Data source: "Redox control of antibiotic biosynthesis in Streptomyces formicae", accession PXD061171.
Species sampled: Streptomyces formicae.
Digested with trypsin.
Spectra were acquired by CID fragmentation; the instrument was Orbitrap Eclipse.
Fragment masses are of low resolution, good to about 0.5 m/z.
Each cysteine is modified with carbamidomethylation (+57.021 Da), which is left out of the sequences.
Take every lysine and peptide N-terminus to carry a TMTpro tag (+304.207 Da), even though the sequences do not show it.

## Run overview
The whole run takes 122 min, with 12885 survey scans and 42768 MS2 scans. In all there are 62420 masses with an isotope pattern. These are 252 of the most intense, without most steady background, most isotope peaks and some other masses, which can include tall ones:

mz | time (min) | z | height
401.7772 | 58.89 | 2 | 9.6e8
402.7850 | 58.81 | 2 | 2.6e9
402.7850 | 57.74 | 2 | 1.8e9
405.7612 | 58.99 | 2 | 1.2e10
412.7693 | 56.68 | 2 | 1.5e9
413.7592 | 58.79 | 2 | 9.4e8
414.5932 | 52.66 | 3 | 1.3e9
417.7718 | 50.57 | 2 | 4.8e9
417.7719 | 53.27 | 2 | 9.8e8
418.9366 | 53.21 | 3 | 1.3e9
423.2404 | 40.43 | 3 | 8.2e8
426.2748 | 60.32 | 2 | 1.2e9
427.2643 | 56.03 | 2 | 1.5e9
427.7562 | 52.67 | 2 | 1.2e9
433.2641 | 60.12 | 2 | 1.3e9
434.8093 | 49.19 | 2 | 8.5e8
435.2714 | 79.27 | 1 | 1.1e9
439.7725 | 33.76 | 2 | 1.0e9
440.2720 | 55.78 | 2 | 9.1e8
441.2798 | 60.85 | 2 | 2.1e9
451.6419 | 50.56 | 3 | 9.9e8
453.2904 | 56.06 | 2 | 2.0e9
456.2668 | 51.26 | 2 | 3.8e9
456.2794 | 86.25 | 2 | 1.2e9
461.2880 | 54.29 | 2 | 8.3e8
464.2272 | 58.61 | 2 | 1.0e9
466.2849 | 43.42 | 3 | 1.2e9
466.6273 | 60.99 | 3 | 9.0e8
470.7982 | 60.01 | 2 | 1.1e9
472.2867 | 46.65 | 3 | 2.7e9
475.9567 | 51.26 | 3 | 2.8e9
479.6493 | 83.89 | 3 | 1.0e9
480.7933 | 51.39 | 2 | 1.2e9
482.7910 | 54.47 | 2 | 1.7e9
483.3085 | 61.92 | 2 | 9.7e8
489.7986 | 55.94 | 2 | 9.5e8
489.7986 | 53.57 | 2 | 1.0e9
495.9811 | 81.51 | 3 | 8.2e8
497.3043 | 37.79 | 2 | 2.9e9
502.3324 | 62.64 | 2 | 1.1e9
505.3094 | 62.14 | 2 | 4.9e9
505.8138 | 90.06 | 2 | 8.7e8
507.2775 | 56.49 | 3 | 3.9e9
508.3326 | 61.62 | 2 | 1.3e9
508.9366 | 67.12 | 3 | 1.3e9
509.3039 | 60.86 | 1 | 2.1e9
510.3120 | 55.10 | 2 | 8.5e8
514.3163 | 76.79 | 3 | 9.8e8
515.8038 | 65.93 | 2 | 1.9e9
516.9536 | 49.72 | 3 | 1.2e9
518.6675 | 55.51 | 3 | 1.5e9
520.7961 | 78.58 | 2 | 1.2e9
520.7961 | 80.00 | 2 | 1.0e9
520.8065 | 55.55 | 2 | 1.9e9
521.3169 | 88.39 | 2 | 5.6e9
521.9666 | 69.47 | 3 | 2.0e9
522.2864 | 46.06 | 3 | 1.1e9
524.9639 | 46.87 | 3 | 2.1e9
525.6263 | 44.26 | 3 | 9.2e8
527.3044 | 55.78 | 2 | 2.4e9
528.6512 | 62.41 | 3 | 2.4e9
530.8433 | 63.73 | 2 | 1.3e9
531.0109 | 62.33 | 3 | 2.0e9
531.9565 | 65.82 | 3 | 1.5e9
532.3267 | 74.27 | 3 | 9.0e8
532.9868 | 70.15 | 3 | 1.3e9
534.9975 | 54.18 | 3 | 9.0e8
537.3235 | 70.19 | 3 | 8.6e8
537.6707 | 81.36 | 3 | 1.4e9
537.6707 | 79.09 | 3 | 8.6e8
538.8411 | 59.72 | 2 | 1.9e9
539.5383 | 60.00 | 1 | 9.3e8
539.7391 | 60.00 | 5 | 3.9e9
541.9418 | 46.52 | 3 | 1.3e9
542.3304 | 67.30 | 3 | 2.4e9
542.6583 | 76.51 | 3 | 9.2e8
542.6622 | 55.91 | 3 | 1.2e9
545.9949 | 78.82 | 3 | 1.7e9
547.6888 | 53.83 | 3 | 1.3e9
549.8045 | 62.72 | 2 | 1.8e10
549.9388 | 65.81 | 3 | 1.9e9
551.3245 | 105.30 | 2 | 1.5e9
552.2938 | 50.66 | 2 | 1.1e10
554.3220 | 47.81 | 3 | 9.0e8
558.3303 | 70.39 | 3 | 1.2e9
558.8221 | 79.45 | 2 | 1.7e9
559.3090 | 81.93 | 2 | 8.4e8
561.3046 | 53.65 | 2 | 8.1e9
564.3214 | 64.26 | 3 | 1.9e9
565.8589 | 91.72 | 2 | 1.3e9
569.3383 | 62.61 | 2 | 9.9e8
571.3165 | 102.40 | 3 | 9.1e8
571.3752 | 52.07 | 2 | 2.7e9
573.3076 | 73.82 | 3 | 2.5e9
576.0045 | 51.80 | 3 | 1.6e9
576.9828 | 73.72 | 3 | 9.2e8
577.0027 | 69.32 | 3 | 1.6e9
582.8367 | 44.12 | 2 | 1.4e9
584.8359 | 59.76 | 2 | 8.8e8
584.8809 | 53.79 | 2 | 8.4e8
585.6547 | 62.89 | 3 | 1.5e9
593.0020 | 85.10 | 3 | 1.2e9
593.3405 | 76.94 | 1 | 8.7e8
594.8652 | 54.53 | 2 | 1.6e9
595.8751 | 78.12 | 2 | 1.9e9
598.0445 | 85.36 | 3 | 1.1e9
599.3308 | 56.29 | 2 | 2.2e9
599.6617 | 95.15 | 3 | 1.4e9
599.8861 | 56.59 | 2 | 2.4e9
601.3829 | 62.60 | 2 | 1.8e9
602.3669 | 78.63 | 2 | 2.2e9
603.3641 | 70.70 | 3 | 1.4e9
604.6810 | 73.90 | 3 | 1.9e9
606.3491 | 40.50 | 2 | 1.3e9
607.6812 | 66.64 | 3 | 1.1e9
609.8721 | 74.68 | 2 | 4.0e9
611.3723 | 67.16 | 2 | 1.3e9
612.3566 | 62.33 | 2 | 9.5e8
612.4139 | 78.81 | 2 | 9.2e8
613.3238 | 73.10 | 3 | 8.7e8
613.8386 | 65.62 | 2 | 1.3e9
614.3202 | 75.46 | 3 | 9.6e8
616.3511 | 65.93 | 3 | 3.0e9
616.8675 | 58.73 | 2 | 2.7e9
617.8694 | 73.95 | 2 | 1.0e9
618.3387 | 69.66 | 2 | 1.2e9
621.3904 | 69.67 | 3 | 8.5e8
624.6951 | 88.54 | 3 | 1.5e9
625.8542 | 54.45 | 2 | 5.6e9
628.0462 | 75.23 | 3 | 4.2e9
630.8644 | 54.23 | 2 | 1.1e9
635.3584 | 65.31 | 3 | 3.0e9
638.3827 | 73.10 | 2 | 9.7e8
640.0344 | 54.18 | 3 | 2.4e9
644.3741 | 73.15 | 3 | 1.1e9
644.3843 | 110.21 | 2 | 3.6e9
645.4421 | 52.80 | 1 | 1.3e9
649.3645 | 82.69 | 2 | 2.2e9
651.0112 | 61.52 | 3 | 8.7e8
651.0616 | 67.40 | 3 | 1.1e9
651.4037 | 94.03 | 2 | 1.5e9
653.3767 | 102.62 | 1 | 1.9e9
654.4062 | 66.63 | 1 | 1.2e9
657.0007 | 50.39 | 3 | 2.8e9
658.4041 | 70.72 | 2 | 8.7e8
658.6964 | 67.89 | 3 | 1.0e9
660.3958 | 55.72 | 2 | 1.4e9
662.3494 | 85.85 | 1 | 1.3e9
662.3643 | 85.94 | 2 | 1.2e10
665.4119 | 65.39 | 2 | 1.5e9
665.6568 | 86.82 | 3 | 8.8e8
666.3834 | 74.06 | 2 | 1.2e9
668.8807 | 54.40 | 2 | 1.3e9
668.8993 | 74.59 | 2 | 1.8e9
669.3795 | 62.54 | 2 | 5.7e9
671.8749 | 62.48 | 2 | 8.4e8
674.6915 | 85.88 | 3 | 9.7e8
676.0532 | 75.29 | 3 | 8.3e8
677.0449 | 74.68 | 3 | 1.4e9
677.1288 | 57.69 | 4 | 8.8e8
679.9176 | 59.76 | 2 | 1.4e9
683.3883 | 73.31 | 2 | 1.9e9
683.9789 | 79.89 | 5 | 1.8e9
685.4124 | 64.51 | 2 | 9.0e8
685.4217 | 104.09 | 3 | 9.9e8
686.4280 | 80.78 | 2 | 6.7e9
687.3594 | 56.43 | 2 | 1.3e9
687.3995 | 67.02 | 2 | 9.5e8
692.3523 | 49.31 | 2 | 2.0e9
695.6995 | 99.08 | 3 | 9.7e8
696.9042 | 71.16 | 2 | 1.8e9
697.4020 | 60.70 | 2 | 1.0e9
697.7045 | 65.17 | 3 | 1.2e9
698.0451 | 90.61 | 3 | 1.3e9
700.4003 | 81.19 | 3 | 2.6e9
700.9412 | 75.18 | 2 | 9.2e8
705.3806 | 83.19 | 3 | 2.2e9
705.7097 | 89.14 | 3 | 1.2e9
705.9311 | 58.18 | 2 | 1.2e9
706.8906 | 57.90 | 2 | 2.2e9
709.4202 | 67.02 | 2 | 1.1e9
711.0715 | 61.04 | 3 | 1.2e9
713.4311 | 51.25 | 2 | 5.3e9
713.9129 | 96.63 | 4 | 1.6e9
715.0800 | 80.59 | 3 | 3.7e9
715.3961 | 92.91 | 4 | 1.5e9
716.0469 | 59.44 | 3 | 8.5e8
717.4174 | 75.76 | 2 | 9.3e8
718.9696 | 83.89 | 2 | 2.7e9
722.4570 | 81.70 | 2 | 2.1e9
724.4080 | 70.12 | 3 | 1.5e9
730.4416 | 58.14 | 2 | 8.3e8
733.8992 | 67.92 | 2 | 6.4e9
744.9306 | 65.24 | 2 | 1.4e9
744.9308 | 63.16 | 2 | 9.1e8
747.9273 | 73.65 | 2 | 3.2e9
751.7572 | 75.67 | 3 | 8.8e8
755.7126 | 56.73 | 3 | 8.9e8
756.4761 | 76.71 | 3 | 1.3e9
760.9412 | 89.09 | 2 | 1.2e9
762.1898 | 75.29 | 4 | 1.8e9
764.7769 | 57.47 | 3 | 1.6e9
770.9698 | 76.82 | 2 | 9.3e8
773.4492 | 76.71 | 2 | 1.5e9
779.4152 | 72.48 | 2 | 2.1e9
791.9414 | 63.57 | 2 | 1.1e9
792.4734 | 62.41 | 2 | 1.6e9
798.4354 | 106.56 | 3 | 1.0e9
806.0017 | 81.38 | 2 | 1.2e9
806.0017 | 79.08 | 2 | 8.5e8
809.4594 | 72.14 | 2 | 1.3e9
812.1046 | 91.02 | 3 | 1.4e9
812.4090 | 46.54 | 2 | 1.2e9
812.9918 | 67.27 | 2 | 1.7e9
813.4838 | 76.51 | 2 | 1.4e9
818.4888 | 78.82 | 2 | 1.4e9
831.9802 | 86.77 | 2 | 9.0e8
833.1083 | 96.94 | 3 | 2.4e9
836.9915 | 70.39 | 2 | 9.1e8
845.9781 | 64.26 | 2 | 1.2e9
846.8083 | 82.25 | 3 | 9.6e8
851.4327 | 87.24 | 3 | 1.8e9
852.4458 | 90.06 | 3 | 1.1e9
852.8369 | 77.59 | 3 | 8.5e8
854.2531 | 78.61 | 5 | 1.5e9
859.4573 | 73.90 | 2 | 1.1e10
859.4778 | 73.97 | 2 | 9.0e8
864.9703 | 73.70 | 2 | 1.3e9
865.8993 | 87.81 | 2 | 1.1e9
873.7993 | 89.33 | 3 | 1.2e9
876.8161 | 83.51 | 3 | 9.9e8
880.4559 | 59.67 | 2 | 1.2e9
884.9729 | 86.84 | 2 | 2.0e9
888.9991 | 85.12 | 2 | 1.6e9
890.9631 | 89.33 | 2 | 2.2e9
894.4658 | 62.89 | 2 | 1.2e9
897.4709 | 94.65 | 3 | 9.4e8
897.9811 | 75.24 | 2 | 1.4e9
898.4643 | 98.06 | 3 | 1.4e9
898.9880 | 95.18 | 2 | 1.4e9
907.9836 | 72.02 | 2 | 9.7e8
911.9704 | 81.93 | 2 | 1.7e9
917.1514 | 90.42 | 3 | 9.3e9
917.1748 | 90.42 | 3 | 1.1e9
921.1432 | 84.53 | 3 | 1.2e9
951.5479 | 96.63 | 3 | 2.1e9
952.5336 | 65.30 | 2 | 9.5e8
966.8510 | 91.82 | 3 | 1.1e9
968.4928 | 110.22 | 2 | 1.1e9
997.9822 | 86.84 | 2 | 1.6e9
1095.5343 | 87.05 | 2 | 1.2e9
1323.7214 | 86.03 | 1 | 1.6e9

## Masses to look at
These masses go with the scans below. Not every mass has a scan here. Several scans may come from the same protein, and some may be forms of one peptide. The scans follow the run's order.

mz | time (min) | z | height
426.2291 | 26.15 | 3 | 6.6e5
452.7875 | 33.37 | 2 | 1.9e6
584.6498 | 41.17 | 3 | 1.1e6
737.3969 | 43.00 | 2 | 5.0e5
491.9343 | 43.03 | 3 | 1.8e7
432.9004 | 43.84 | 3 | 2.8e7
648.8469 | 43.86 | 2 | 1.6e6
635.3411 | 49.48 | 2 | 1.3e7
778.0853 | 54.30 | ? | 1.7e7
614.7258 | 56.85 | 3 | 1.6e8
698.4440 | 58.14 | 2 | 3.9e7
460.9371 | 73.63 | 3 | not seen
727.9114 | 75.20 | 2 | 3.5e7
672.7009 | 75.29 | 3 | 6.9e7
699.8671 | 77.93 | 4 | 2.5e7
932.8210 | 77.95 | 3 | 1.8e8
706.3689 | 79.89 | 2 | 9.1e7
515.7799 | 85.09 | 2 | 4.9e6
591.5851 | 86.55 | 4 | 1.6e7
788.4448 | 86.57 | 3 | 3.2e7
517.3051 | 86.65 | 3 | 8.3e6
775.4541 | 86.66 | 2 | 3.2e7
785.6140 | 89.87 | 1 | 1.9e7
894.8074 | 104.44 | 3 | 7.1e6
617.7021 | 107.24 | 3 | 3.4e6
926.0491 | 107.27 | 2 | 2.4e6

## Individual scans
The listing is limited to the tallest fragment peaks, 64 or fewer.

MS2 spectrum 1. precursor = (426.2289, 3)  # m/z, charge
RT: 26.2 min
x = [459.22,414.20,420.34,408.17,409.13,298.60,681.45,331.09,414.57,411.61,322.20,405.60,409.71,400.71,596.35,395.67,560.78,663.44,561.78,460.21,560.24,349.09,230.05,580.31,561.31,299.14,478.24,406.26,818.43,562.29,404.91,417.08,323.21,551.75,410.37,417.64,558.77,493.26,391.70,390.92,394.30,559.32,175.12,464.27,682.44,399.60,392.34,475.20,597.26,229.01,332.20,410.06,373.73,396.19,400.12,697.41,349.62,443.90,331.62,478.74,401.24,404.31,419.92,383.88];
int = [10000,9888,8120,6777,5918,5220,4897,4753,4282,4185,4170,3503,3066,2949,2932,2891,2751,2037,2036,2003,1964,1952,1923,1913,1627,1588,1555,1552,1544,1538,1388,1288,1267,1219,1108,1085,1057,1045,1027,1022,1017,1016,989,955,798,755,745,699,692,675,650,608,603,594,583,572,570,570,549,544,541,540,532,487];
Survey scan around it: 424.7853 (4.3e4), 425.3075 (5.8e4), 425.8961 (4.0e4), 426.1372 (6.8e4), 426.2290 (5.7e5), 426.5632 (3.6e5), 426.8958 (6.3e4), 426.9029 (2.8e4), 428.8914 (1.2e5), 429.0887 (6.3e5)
Putative peptide: STSTHHFR
ID confidence: 99%
From: Transcriptional regulator, ArsR family (KY5_0954c, A0A291Q2Y5)
Ion assignments:
mz,ion
459.22,y3
420.34,prec-H2O^3+
298.60,y4^2+
681.45,b4
322.20,y2
409.71,b5^2+
400.71,b5-H2O^2+
596.35,y4
460.21,y3 isotope
349.09,y5^2+
580.31,b3
478.24,b6^2+
818.43,b5
551.75,b7^2+
493.26,b2
175.12,y1
682.44,b4 isotope
392.34,b1
475.20,b2-H2O
597.26,y4 isotope
697.41,y5
383.88,y6-H2O^2+

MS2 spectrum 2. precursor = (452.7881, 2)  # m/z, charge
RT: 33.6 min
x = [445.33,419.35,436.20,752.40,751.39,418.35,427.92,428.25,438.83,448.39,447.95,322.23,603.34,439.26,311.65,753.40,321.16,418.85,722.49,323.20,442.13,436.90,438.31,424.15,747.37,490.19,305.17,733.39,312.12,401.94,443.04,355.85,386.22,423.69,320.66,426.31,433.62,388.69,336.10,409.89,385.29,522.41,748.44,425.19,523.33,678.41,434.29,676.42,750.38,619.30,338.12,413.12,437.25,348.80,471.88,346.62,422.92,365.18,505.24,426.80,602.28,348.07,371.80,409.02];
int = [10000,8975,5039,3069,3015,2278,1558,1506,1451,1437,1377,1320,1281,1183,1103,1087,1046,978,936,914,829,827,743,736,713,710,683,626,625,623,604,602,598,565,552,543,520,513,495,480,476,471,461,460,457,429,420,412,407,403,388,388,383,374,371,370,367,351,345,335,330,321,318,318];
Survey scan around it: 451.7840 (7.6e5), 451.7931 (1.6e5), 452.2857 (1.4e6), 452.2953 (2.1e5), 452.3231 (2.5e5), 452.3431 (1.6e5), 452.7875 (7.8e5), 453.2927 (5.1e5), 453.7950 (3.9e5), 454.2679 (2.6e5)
Putative peptide: unidentified

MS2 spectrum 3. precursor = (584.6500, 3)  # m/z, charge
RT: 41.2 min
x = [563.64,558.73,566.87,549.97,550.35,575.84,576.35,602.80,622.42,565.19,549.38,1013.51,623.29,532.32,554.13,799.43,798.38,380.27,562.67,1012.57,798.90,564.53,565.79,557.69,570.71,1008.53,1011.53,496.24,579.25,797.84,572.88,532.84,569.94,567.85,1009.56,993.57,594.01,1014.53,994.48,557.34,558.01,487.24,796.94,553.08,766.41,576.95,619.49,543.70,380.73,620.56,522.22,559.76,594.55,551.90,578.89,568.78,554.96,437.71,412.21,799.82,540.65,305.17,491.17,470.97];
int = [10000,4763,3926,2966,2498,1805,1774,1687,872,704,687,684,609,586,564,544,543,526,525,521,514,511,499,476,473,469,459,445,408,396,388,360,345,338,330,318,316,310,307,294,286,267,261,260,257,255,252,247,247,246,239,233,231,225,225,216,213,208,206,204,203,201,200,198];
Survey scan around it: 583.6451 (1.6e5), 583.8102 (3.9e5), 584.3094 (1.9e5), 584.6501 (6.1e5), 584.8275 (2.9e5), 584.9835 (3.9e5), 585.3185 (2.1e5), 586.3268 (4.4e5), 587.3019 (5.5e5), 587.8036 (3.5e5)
Putative peptide: NAM(+15.99)AGLDHGGGK
ID confidence: 90%
From: Valine dehydrogenase (KY5_3884, A0A291QB91)
Ion assignments:
mz,ion
558.73,y9^2+
622.42,y4
993.57,b7

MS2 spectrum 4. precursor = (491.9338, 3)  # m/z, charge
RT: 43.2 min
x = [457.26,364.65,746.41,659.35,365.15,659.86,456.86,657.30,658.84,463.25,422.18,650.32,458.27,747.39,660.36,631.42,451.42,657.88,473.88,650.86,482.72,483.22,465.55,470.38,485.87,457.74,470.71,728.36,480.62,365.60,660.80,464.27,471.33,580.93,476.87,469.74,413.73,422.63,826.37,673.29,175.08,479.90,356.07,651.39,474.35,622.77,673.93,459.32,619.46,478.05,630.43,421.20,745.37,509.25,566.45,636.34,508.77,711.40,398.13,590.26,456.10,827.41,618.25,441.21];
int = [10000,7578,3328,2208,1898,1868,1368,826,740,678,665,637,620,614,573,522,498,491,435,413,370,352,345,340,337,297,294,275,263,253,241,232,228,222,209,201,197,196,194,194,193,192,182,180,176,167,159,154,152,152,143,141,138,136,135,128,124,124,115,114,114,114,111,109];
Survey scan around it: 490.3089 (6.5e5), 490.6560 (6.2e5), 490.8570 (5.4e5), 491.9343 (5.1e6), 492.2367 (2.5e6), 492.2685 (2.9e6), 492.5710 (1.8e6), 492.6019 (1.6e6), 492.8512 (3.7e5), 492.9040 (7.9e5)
Putative peptide: SAPADGGRPWR
ID confidence: 99%
From: ABC transporter integral membrane protein (KY5_6927, A0A291QKH0)
Ion assignments:
mz,ion
457.26,y8^2+
364.65,y6^2+
746.41,b5
463.25,b2
650.32,b10^2+
747.39,b5 isotope
631.42,b4
464.27,b2 isotope

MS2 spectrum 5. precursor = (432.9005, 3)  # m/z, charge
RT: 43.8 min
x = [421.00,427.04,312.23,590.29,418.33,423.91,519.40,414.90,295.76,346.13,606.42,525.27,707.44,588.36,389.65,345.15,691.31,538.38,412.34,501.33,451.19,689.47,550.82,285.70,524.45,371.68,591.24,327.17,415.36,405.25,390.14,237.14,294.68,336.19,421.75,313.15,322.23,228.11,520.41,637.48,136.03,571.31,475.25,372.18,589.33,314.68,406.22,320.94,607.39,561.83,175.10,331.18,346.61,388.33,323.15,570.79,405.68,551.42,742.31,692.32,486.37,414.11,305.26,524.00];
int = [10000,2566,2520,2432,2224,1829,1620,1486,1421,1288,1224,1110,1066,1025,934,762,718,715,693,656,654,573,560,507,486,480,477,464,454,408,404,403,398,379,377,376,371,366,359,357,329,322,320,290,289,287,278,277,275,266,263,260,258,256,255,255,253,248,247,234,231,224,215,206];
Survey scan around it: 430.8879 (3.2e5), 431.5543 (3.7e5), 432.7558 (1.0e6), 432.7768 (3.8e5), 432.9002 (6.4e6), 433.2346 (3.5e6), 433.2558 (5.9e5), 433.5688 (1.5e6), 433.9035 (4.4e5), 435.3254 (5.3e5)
Putative peptide: LTSTYDHR
ID confidence: 99%
From: Multifunctional 2-oxoglutarate metabolism enzyme (KY5_5413c, A0A291QFE9)
Ion assignments:
mz,ion
312.23,y2
590.29,y4
418.33,b1
519.40,b2
295.76,y4^2+
346.13,y5^2+
606.42,b3
707.44,b4
588.36,b3-H2O
389.65,y6^2+
691.31,y5
501.33,b2-H2O
591.24,y4 isotope
520.41,b2 isotope
136.03,immonium Y
589.33,b3-H2O isotope
607.39,b3 isotope
561.83,b7^2+
175.10,y1
692.32,y5 isotope

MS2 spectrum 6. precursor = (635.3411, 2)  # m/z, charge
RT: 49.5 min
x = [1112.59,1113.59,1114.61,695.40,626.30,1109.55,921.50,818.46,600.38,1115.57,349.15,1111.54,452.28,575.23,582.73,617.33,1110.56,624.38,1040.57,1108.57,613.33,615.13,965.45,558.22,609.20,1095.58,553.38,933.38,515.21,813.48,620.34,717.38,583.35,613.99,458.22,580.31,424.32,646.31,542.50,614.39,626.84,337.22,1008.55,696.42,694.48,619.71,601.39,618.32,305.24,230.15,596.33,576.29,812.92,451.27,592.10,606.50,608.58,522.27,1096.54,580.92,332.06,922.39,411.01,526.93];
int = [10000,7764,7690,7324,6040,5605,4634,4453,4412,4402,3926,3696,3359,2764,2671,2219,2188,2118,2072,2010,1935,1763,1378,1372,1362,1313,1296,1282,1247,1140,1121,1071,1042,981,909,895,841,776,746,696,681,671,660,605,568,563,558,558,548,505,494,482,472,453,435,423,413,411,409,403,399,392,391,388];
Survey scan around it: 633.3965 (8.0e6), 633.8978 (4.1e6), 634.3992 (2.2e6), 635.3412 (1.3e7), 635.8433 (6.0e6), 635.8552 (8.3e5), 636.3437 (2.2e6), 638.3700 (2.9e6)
Putative peptide: FTAAPESSR
ID confidence: 99%
From: Multifunctional 2-oxoglutarate metabolism enzyme (KY5_5413c, A0A291QFE9)
Ion assignments:
mz,ion
695.40,b4
626.30,prec-H2O^2+
921.50,b6
818.46,y8
349.15,y3
452.28,b1
575.23,y5
624.38,b3
558.22,y5-NH3
1095.58,b8
553.38,b2
717.38,y7
424.32,a1
646.31,y6
1008.55,b7
696.42,b4 isotope
596.33,a3
576.29,y5 isotope
606.50,b3-H2O
1096.54,b8 isotope
332.06,y3-NH3
922.39,b6 isotope

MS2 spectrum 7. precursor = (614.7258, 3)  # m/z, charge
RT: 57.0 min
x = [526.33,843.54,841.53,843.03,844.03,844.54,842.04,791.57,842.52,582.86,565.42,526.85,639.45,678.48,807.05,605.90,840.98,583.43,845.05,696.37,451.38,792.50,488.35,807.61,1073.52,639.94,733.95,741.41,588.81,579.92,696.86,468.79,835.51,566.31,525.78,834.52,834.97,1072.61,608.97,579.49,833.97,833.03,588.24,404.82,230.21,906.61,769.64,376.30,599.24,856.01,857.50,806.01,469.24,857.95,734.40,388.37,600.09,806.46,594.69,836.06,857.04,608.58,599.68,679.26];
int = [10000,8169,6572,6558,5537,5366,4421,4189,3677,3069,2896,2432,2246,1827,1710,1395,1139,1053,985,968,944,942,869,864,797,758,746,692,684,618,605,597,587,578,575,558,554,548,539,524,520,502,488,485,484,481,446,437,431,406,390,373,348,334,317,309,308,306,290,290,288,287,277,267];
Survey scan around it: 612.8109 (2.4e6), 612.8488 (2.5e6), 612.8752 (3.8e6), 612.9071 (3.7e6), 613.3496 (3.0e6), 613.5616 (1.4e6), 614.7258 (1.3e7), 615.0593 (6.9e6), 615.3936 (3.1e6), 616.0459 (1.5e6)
Putative peptide: AKQDIINK
ID confidence: 99%
From: Multifunctional 2-oxoglutarate metabolism enzyme (KY5_5413c, A0A291QFE9)
Ion assignments:
mz,ion
526.33,b4^2+
791.57,y4
582.86,b5^2+
565.42,y2
639.45,b6^2+
678.48,y3
696.37,b7^2+
451.38,y1
792.50,y4 isotope
733.95,y7^2+
566.31,y2 isotope
906.61,y5
376.30,b1

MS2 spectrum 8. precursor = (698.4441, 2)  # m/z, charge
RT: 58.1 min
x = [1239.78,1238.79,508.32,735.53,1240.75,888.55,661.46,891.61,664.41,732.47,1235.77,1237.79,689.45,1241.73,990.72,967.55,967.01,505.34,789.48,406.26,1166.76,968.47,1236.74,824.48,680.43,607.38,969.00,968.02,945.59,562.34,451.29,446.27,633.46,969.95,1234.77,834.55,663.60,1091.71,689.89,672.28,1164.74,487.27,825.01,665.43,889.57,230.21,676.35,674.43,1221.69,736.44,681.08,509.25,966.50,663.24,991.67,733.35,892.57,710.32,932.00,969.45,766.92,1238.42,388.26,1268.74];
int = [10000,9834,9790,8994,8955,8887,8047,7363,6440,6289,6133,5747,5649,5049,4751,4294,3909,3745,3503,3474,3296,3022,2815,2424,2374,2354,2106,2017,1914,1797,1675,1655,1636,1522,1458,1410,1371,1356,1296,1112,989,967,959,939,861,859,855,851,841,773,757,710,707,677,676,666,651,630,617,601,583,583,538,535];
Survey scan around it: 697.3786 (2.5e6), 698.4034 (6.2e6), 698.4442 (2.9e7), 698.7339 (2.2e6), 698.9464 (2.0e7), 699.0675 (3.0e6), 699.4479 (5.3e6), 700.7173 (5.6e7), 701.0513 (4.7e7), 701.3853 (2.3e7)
Putative peptide: TVGVAGVGK
ID confidence: 99%
From: Valine dehydrogenase (KY5_3884, A0A291QB91)
Ion assignments:
mz,ion
508.32,y2
735.53,y5
888.55,b7
661.46,b4
891.61,y7
664.41,y4
732.47,b5
689.45,prec-H2O^2+
990.72,y8
505.34,b2
789.48,b6
406.26,b1
607.38,y3
945.59,b8
562.34,b3
451.29,y1
446.27,y7^2+
633.46,a4
834.55,y6
487.27,b2-H2O
665.43,y4 isotope
889.57,b7 isotope
736.44,y5 isotope
509.25,y2 isotope
991.67,y8 isotope
733.35,b5 isotope
892.57,y7 isotope

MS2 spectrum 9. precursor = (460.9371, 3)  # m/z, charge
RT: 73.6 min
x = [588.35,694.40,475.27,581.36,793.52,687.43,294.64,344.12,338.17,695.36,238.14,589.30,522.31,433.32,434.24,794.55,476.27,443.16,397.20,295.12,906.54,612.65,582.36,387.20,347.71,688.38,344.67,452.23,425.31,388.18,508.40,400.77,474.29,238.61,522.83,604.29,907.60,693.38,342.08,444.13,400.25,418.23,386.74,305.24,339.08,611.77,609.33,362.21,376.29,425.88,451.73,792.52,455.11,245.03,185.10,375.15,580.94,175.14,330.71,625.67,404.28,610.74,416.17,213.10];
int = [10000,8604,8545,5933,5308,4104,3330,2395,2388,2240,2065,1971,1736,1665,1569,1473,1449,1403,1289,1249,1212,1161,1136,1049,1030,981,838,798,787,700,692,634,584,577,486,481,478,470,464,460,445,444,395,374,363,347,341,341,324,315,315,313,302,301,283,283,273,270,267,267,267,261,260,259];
Putative peptide: EFLVLHYR
ID confidence: 99%
From: Tryptophan halogenase (KY5_7454, A0A291QLN3)
Ion assignments:
mz,ion
588.35,y4
694.40,b3
475.27,y3
581.36,b2
793.52,b4
687.43,y5
294.64,y4^2+
344.12,y5^2+
338.17,y2
695.36,b3 isotope
238.14,y3^2+
589.30,y4 isotope
522.31,b6^2+
794.55,b4 isotope
476.27,y3 isotope
397.20,b4^2+
906.54,b5
582.36,b2 isotope
347.71,b3^2+
688.38,y5 isotope
400.77,y6^2+
474.29,y7^2+
907.60,b5 isotope
175.14,y1

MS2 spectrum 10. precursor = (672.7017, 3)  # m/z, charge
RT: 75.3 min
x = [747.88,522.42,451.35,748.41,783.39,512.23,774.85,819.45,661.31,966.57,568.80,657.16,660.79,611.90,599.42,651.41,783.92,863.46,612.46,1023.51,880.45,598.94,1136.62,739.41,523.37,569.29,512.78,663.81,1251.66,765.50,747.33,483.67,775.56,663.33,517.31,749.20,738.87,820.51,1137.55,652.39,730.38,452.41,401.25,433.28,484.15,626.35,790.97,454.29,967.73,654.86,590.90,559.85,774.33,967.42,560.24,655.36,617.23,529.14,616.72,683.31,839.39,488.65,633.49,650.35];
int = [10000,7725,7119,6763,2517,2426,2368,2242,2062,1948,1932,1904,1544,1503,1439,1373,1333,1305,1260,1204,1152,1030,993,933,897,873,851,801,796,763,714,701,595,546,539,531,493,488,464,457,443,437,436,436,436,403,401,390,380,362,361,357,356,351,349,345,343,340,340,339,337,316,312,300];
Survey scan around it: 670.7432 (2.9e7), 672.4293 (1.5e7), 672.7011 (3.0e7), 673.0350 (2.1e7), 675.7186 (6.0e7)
Putative peptide: QDLSAFGLDNEAK
ID confidence: 99%
From: Uricase (KY5_6544, A0A291QJ10)
Ion assignments:
mz,ion
747.88,b11^2+
522.42,y2
451.35,y1
748.41,b4
783.39,b12^2+ or y12-H2O^2+
512.23,b7^2+
774.85,b12-H2O^2+ or b12-NH3^2+
819.45,b5
661.31,b3
966.57,b6
568.80,b8^2+
599.42,y8^2+
651.41,y3
863.46,y5-NH3
1023.51,b7
880.45,y5
1136.62,b8
523.37,y2 isotope
1251.66,b9
765.50,y4
738.87,b11-H2O^2+
820.51,b5 isotope
1137.55,b8 isotope
652.39,y3 isotope
730.38,b4-H2O
452.41,y1 isotope
559.85,b8-H2O^2+
967.42,b6 isotope
683.31,b10^2+

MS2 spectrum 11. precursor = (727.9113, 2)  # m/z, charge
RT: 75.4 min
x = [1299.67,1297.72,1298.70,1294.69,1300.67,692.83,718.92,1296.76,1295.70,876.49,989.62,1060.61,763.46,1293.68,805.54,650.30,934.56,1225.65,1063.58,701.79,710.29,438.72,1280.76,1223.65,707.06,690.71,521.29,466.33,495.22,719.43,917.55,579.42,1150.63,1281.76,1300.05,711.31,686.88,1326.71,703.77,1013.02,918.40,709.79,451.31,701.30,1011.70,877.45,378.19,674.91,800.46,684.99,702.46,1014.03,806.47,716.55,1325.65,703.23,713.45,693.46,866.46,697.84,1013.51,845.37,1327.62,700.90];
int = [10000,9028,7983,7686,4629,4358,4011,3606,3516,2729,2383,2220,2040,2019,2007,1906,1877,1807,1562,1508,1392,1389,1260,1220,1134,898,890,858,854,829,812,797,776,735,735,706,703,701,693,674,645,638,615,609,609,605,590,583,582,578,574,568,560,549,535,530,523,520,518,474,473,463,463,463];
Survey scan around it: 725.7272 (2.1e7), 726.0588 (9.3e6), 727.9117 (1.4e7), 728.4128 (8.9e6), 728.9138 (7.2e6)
Putative peptide: SEELLLAYGR
ID confidence: 99%
From: Valine dehydrogenase (KY5_3884, A0A291QB91)
Ion assignments:
mz,ion
718.92,prec-H2O^2+
876.49,b5
989.62,b6
1060.61,b7
763.46,b4
805.54,y7
650.30,b3
934.56,y8
1063.58,y9
1280.76,b9
1223.65,b8
521.29,b2
466.33,y4
917.55,y8-NH3
579.42,y5
1281.76,b9 isotope
877.45,b5 isotope
378.19,y3-NH3
806.47,y7 isotope

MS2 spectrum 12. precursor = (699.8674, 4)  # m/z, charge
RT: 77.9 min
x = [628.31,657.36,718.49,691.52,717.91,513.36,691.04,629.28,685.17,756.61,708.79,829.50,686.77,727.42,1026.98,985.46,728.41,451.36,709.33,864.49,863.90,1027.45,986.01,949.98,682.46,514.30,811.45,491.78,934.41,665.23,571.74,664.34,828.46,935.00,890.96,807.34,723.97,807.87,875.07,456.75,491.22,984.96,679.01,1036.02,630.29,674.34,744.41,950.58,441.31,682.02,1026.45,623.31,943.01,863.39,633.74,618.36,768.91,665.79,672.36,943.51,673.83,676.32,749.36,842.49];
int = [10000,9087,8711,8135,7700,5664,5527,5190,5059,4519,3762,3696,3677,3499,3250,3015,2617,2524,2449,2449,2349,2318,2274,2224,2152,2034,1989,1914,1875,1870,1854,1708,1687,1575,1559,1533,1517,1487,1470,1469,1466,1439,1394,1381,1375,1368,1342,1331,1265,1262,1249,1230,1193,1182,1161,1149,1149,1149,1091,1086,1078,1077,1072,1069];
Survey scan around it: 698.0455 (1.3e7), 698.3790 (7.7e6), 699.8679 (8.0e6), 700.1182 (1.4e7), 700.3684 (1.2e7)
Putative peptide: TEEFTSGGFRPVIGDATVDPAAVR
ID confidence: 99%
From: Multifunctional 2-oxoglutarate metabolism enzyme (KY5_5413c, A0A291QFE9)
Ion assignments:
mz,ion
628.31,y6
513.36,y5
691.04,y14^2+
629.28,y6 isotope
708.79,b10^2+
727.42,y7
985.46,b16^2+
514.30,y5 isotope
811.45,b4
664.34,b3
828.46,y8
943.01,y19^2+
863.39,b13^2+
768.91,y15^2+
842.49,y16^2+

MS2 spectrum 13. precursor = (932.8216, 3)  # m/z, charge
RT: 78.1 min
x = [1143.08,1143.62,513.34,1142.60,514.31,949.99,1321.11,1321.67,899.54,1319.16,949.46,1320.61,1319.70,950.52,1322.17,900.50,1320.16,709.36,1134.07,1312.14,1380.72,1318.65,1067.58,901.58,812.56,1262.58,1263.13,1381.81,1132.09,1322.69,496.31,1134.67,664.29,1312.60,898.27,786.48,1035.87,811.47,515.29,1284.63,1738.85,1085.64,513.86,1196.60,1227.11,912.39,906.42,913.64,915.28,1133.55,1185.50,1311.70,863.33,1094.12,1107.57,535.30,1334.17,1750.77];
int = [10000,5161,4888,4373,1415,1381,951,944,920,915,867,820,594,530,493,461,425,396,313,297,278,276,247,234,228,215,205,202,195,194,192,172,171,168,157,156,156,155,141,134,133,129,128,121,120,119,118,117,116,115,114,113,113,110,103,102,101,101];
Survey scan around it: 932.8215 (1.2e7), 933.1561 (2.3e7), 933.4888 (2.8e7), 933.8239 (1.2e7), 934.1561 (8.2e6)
Putative peptide: TEEFTSGGFRPVIGDATVDPAAVR
ID confidence: 99%
From: Multifunctional 2-oxoglutarate metabolism enzyme (KY5_5413c, A0A291QFE9)
Ion assignments:
mz,ion
513.34,y5
1142.60,b19^2+
899.54,y9
949.46,b15^2+
900.50,y9 isotope
1312.14,b23^2+
1380.72,y14
1262.58,b22^2+
1381.81,y14 isotope

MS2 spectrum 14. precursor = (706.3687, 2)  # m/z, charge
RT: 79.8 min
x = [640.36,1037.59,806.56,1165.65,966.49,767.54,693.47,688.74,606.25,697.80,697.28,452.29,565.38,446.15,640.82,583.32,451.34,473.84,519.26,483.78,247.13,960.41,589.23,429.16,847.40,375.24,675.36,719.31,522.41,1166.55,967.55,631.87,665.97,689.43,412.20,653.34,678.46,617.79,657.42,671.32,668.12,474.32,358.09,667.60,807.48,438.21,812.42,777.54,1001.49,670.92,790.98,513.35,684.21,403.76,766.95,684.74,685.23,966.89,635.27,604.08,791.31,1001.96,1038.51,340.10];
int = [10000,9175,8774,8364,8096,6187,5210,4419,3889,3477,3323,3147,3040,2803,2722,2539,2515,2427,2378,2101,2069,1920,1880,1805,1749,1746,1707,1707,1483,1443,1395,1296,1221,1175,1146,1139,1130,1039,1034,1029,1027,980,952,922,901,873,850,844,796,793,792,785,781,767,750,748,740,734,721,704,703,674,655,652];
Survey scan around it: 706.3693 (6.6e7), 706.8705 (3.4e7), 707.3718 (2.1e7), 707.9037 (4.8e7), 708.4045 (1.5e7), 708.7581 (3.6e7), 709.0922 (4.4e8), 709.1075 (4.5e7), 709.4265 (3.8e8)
Putative peptide: FLQLCAQNN
ID confidence: 99%
From: Multifunctional 2-oxoglutarate metabolism enzyme (KY5_5413c, A0A291QFE9)
Ion assignments:
mz,ion
1037.59,b6
806.56,b4
1165.65,b7
966.49,b5
693.47,b3
606.25,y5
697.80,prec-H2O^2+
452.29,b1
565.38,b2
446.15,y4
247.13,y2
960.41,y8
589.23,y5-NH3
429.16,y4-NH3
847.40,y7
375.24,y3
675.36,b3-H2O
719.31,y6
1166.55,b7 isotope
358.09,y3-NH3
807.48,b4 isotope
1038.51,b6 isotope

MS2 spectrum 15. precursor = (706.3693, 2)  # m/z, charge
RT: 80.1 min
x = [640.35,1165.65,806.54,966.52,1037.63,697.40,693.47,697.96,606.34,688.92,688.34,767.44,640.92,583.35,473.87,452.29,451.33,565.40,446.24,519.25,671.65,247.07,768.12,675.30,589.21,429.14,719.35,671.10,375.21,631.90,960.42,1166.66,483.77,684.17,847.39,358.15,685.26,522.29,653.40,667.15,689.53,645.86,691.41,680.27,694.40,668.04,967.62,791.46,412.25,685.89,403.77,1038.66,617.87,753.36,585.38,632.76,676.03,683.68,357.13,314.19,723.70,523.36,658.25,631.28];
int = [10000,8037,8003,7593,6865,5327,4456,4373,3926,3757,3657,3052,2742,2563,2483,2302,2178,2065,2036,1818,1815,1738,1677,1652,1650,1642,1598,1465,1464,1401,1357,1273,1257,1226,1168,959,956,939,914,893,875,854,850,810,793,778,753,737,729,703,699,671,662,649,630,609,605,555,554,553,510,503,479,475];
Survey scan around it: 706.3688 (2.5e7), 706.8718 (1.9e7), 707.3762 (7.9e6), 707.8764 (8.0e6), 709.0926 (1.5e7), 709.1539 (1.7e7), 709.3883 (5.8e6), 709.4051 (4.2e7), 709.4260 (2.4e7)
Same precursor as scan 14 and at about the same time. The peaks in common include scan 14's b7, y2, y3, y4, y5, y6, y7 and y8.
Putative peptide: FLQLCAQNN
ID confidence: 99%
From: Multifunctional 2-oxoglutarate metabolism enzyme (KY5_5413c, A0A291QFE9)
Ion assignments:
mz,ion
1165.65,b7
806.54,b4
966.52,b5
1037.63,b6
697.40,prec-H2O^2+
693.47,b3
606.34,y5
452.29,b1
565.40,b2
446.24,y4
247.07,y2
589.21,y5-NH3
719.35,y6
375.21,y3
960.42,y8
1166.66,b7 isotope
847.39,y7
358.15,y3-NH3
694.40,b3 isotope
967.62,b5 isotope
1038.66,b6 isotope
357.13,y3-H2O

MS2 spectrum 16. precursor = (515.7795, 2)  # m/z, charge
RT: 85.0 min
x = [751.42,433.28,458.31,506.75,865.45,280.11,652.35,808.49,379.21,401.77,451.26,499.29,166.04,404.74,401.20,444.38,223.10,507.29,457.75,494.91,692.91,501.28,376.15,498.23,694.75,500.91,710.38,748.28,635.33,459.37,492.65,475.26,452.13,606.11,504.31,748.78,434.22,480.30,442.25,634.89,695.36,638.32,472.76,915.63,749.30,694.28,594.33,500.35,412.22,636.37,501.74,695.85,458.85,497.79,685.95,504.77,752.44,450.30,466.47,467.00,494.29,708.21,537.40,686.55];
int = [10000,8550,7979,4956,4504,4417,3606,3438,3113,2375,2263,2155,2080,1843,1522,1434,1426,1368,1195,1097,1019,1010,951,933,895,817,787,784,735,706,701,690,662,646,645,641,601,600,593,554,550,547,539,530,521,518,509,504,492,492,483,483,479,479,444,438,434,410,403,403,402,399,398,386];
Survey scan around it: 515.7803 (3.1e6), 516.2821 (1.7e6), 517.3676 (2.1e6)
Putative peptide: EFAVGGF
ID confidence: 99%
From: Multifunctional 2-oxoglutarate metabolism enzyme (KY5_5413c, A0A291QFE9)
Ion assignments:
mz,ion
751.42,b4
506.75,prec-H2O^2+
865.45,b6
280.11,y3
652.35,b3
808.49,b5
379.21,y4
166.04,y1
223.10,y2
434.22,b1
752.44,b4 isotope
450.30,y5

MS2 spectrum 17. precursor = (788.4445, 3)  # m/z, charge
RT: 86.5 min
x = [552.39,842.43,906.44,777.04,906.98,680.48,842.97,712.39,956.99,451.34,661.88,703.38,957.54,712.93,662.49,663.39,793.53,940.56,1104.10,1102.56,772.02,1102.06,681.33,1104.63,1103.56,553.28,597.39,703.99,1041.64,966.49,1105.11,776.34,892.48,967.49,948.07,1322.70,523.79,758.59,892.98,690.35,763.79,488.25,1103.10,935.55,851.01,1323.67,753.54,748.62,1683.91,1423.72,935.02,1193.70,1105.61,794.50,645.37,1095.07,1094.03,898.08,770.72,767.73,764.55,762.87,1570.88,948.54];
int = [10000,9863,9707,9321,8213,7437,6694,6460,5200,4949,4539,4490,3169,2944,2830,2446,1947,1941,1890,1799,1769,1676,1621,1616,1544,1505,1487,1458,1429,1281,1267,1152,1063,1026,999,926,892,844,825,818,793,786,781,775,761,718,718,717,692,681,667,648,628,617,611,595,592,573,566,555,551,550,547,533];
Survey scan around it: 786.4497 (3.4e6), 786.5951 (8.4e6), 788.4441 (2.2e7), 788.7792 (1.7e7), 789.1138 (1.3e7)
Putative peptide: RLNSAEAFETFLQTK
ID confidence: 99%
From: Multifunctional 2-oxoglutarate metabolism enzyme (KY5_5413c, A0A291QFE9)
Ion assignments:
mz,ion
552.39,y2
842.43,b12^2+
906.44,b13^2+
777.04,b11-H2O^2+
680.48,y3
712.39,b10^2+
956.99,b14^2+
451.34,y1
661.88,b9^2+
703.38,b10-H2O^2+
793.53,y4
940.56,y5
681.33,y3 isotope
553.28,y2 isotope
597.39,b8^2+
1041.64,y6
948.07,b14-H2O^2+
1322.70,b9
523.79,b7^2+
488.25,b6^2+
1323.67,b9 isotope
1683.91,b12
1423.72,b10
1193.70,b8
794.50,y4 isotope
1570.88,b11

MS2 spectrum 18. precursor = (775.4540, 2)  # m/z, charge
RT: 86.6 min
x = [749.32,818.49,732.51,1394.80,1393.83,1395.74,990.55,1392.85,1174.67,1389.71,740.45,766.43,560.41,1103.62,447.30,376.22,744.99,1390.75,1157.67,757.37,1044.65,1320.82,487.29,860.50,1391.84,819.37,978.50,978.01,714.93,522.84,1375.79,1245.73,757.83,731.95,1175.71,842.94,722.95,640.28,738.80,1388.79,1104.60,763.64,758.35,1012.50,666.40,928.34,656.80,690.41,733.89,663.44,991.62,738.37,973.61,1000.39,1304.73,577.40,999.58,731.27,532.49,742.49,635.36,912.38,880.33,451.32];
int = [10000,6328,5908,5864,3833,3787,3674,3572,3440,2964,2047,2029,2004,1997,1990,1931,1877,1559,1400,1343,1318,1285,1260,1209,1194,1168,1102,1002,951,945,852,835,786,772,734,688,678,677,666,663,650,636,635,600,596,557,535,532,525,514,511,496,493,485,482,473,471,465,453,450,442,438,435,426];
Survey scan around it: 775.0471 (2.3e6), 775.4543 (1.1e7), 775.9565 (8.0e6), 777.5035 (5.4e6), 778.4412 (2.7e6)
Putative peptide: AAIGDQLALFAR
ID confidence: 99%
From: Transcriptional regulator, TetR family (KY5_5640c, A0A291QGH6)
Ion assignments:
mz,ion
818.49,y7
732.51,b5
990.55,y9
1174.67,y11
766.43,prec-H2O^2+
560.41,b3
1103.62,y10
447.30,b2
376.22,b1
1157.67,b9
1044.65,b8
860.50,b6
819.37,y7 isotope
1375.79,b11
1175.71,y11 isotope
1104.60,y10 isotope
690.41,y6
991.62,y9 isotope
973.61,b7
1304.73,b10
577.40,y5
532.49,a3

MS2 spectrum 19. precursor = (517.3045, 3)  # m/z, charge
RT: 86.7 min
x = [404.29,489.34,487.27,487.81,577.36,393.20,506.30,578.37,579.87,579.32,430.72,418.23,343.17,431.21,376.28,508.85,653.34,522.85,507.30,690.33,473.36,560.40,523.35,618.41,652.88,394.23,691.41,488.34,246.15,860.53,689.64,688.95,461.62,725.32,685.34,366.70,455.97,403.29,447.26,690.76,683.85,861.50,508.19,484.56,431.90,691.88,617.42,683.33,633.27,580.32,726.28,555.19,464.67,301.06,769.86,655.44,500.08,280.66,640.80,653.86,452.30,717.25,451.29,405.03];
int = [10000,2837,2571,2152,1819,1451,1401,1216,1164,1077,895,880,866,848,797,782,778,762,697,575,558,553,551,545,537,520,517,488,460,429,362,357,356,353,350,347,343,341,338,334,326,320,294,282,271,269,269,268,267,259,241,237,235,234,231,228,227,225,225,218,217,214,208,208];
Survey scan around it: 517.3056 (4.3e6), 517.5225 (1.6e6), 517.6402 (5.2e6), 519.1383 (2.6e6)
Same neutral mass as scan 18, in a different charge state and at about the same time. Recurring here: scan 18's b1, b2, b3, b6 and y5.
Putative peptide: AAIGDQLALFAR
ID confidence: 99%
From: Transcriptional regulator, TetR family (KY5_5640c, A0A291QGH6)
Ion assignments:
mz,ion
489.34,y4-NH3
577.36,y5
393.20,y3
506.30,y4
430.72,b6^2+
376.28,b1
560.40,b3
394.23,y3 isotope
246.15,y2
860.53,b6
447.26,b2
617.42,b4

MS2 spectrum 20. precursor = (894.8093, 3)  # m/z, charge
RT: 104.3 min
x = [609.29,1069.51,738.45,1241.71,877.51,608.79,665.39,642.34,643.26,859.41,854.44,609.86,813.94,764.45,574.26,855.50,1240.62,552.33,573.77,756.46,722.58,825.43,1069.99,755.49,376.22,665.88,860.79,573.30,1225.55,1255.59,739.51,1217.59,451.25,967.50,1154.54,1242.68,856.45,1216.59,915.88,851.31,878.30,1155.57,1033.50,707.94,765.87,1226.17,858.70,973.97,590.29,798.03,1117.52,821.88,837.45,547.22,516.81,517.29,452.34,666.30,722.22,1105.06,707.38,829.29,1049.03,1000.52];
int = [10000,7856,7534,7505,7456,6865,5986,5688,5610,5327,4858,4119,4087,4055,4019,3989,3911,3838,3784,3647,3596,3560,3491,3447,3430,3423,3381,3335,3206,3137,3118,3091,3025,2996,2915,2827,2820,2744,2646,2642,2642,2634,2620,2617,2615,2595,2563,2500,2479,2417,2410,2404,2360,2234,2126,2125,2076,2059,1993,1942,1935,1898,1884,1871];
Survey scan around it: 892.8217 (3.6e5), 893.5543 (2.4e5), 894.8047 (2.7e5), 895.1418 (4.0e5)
Putative peptide: APDGEEELALLSDAIVLGCLHR
ID confidence: 90%
From: Putative secreted/membrane protein (KY5_5493, A0A291QFN2)
Ion assignments:
mz,ion
642.34,y5
854.44,y7
813.94,b13-H2O^2+
1240.62,y11
756.46,b12-H2O^2+ or b5-H2O
755.49,y6
376.22,b1
967.50,y8
1154.54,y21^2+
1216.59,b9
765.87,b12^2+
858.70,b14^2+
1117.52,a8
837.45,y7-NH3
722.22,b11^2+

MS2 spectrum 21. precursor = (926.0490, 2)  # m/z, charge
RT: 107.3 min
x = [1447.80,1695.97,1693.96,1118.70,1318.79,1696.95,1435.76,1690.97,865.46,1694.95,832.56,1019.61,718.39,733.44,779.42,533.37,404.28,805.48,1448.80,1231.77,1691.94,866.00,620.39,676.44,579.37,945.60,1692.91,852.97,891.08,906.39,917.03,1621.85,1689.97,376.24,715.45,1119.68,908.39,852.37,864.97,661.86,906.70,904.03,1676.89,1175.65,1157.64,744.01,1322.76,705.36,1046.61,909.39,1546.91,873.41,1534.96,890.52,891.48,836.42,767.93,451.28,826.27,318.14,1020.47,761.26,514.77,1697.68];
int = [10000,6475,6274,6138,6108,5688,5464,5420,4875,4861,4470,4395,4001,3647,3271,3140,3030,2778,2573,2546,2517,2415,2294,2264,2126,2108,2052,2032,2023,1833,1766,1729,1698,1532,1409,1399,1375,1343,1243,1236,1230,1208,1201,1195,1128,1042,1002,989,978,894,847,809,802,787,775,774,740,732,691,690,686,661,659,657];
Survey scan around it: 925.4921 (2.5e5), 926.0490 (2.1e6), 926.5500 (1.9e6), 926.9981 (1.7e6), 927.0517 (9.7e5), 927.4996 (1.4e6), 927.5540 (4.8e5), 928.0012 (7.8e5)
Putative peptide: VESIVLTEFIVAAR
ID confidence: 99%
From: Transcriptional regulator, TetR family (KY5_0171c, A0A291Q0G4)
Ion assignments:
mz,ion
1447.80,y13
1118.70,y10
1318.79,y12
1435.76,b10
832.56,b5
1019.61,y9
733.44,b4
533.37,b2
404.28,b1
805.48,y7
1448.80,y13 isotope
1231.77,y11
620.39,b3
676.44,y6
945.60,b6
906.39,y8
917.03,prec-H2O^2+
376.24,a1
715.45,b4-H2O
1119.68,y10 isotope
1676.89,b13
1175.65,b8
1157.64,b8-H2O
1322.76,b9
1046.61,b7
1534.96,b11
1020.47,y9 isotope

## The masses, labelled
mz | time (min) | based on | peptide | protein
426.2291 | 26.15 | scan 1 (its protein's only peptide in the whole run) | STSTHHFR | Transcriptional regulator, ArsR family (A0A291Q2Y5) (rests on one peptide)
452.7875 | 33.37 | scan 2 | unknown | -
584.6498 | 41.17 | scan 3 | NAM(+15.99)AGLDHGGGK | Valine dehydrogenase (A0A291QB91)
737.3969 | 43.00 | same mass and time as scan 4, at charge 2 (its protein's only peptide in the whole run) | SAPADGGRPWR | ABC transporter integral membrane protein (A0A291QKH0) (rests on one peptide)
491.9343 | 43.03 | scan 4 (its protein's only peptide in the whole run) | SAPADGGRPWR | ABC transporter integral membrane protein (A0A291QKH0) (rests on one peptide)
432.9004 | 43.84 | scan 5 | LTSTYDHR | Multifunctional 2-oxoglutarate metabolism enzyme (A0A291QFE9)
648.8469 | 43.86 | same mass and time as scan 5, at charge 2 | LTSTYDHR | Multifunctional 2-oxoglutarate metabolism enzyme (A0A291QFE9)
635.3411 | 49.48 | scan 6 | FTAAPESSR | Multifunctional 2-oxoglutarate metabolism enzyme (A0A291QFE9)
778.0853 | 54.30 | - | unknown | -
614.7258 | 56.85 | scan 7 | AKQDIINK | Multifunctional 2-oxoglutarate metabolism enzyme (A0A291QFE9)
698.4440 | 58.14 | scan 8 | TVGVAGVGK | Valine dehydrogenase (A0A291QB91)
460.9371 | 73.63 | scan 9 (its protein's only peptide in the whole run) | EFLVLHYR | Tryptophan halogenase (A0A291QLN3) (rests on one peptide)
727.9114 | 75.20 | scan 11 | SEELLLAYGR | Valine dehydrogenase (A0A291QB91)
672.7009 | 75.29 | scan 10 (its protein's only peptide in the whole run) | QDLSAFGLDNEAK | Uricase (A0A291QJ10) (rests on one peptide)
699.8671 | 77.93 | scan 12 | TEEFTSGGFRPVIGDATVDPAAVR | Multifunctional 2-oxoglutarate metabolism enzyme (A0A291QFE9)
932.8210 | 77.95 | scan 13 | TEEFTSGGFRPVIGDATVDPAAVR | Multifunctional 2-oxoglutarate metabolism enzyme (A0A291QFE9)
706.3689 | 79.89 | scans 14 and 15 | FLQLCAQNN | Multifunctional 2-oxoglutarate metabolism enzyme (A0A291QFE9)
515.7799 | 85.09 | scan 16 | EFAVGGF | Multifunctional 2-oxoglutarate metabolism enzyme (A0A291QFE9)
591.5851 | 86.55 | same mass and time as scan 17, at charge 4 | RLNSAEAFETFLQTK | Multifunctional 2-oxoglutarate metabolism enzyme (A0A291QFE9)
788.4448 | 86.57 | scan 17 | RLNSAEAFETFLQTK | Multifunctional 2-oxoglutarate metabolism enzyme (A0A291QFE9)
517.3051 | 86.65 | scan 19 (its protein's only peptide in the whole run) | AAIGDQLALFAR | Transcriptional regulator, TetR family (A0A291QGH6) (rests on one peptide)
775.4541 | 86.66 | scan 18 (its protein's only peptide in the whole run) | AAIGDQLALFAR | Transcriptional regulator, TetR family (A0A291QGH6) (rests on one peptide)
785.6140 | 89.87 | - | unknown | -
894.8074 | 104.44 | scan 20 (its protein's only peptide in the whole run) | APDGEEELALLSDAIVLGCLHR | Putative secreted/membrane protein (A0A291QFN2) (rests on one peptide)
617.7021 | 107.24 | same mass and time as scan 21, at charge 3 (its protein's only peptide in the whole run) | VESIVLTEFIVAAR | Transcriptional regulator, TetR family (A0A291Q0G4) (rests on one peptide)
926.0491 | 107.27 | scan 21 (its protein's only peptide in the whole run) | VESIVLTEFIVAAR | Transcriptional regulator, TetR family (A0A291Q0G4) (rests on one peptide)

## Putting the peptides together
- Scans 3, 8 and 11: 3 peptides of Valine dehydrogenase (KY5_3884, A0A291QB91). These scans cover residues 77-88, 100-109 and 183-191 of its 359 residues.
- Scans 5, 6, 7, 12, 13, 14, 15, 16 and 17: 7 peptides of Multifunctional 2-oxoglutarate metabolism enzyme (KY5_5413c, A0A291QFE9). These scans cover residues 349-356, 460-466, 528-542, 661-668, 720-728, 1059-1067 and 1113-1136 of its 1261 residues.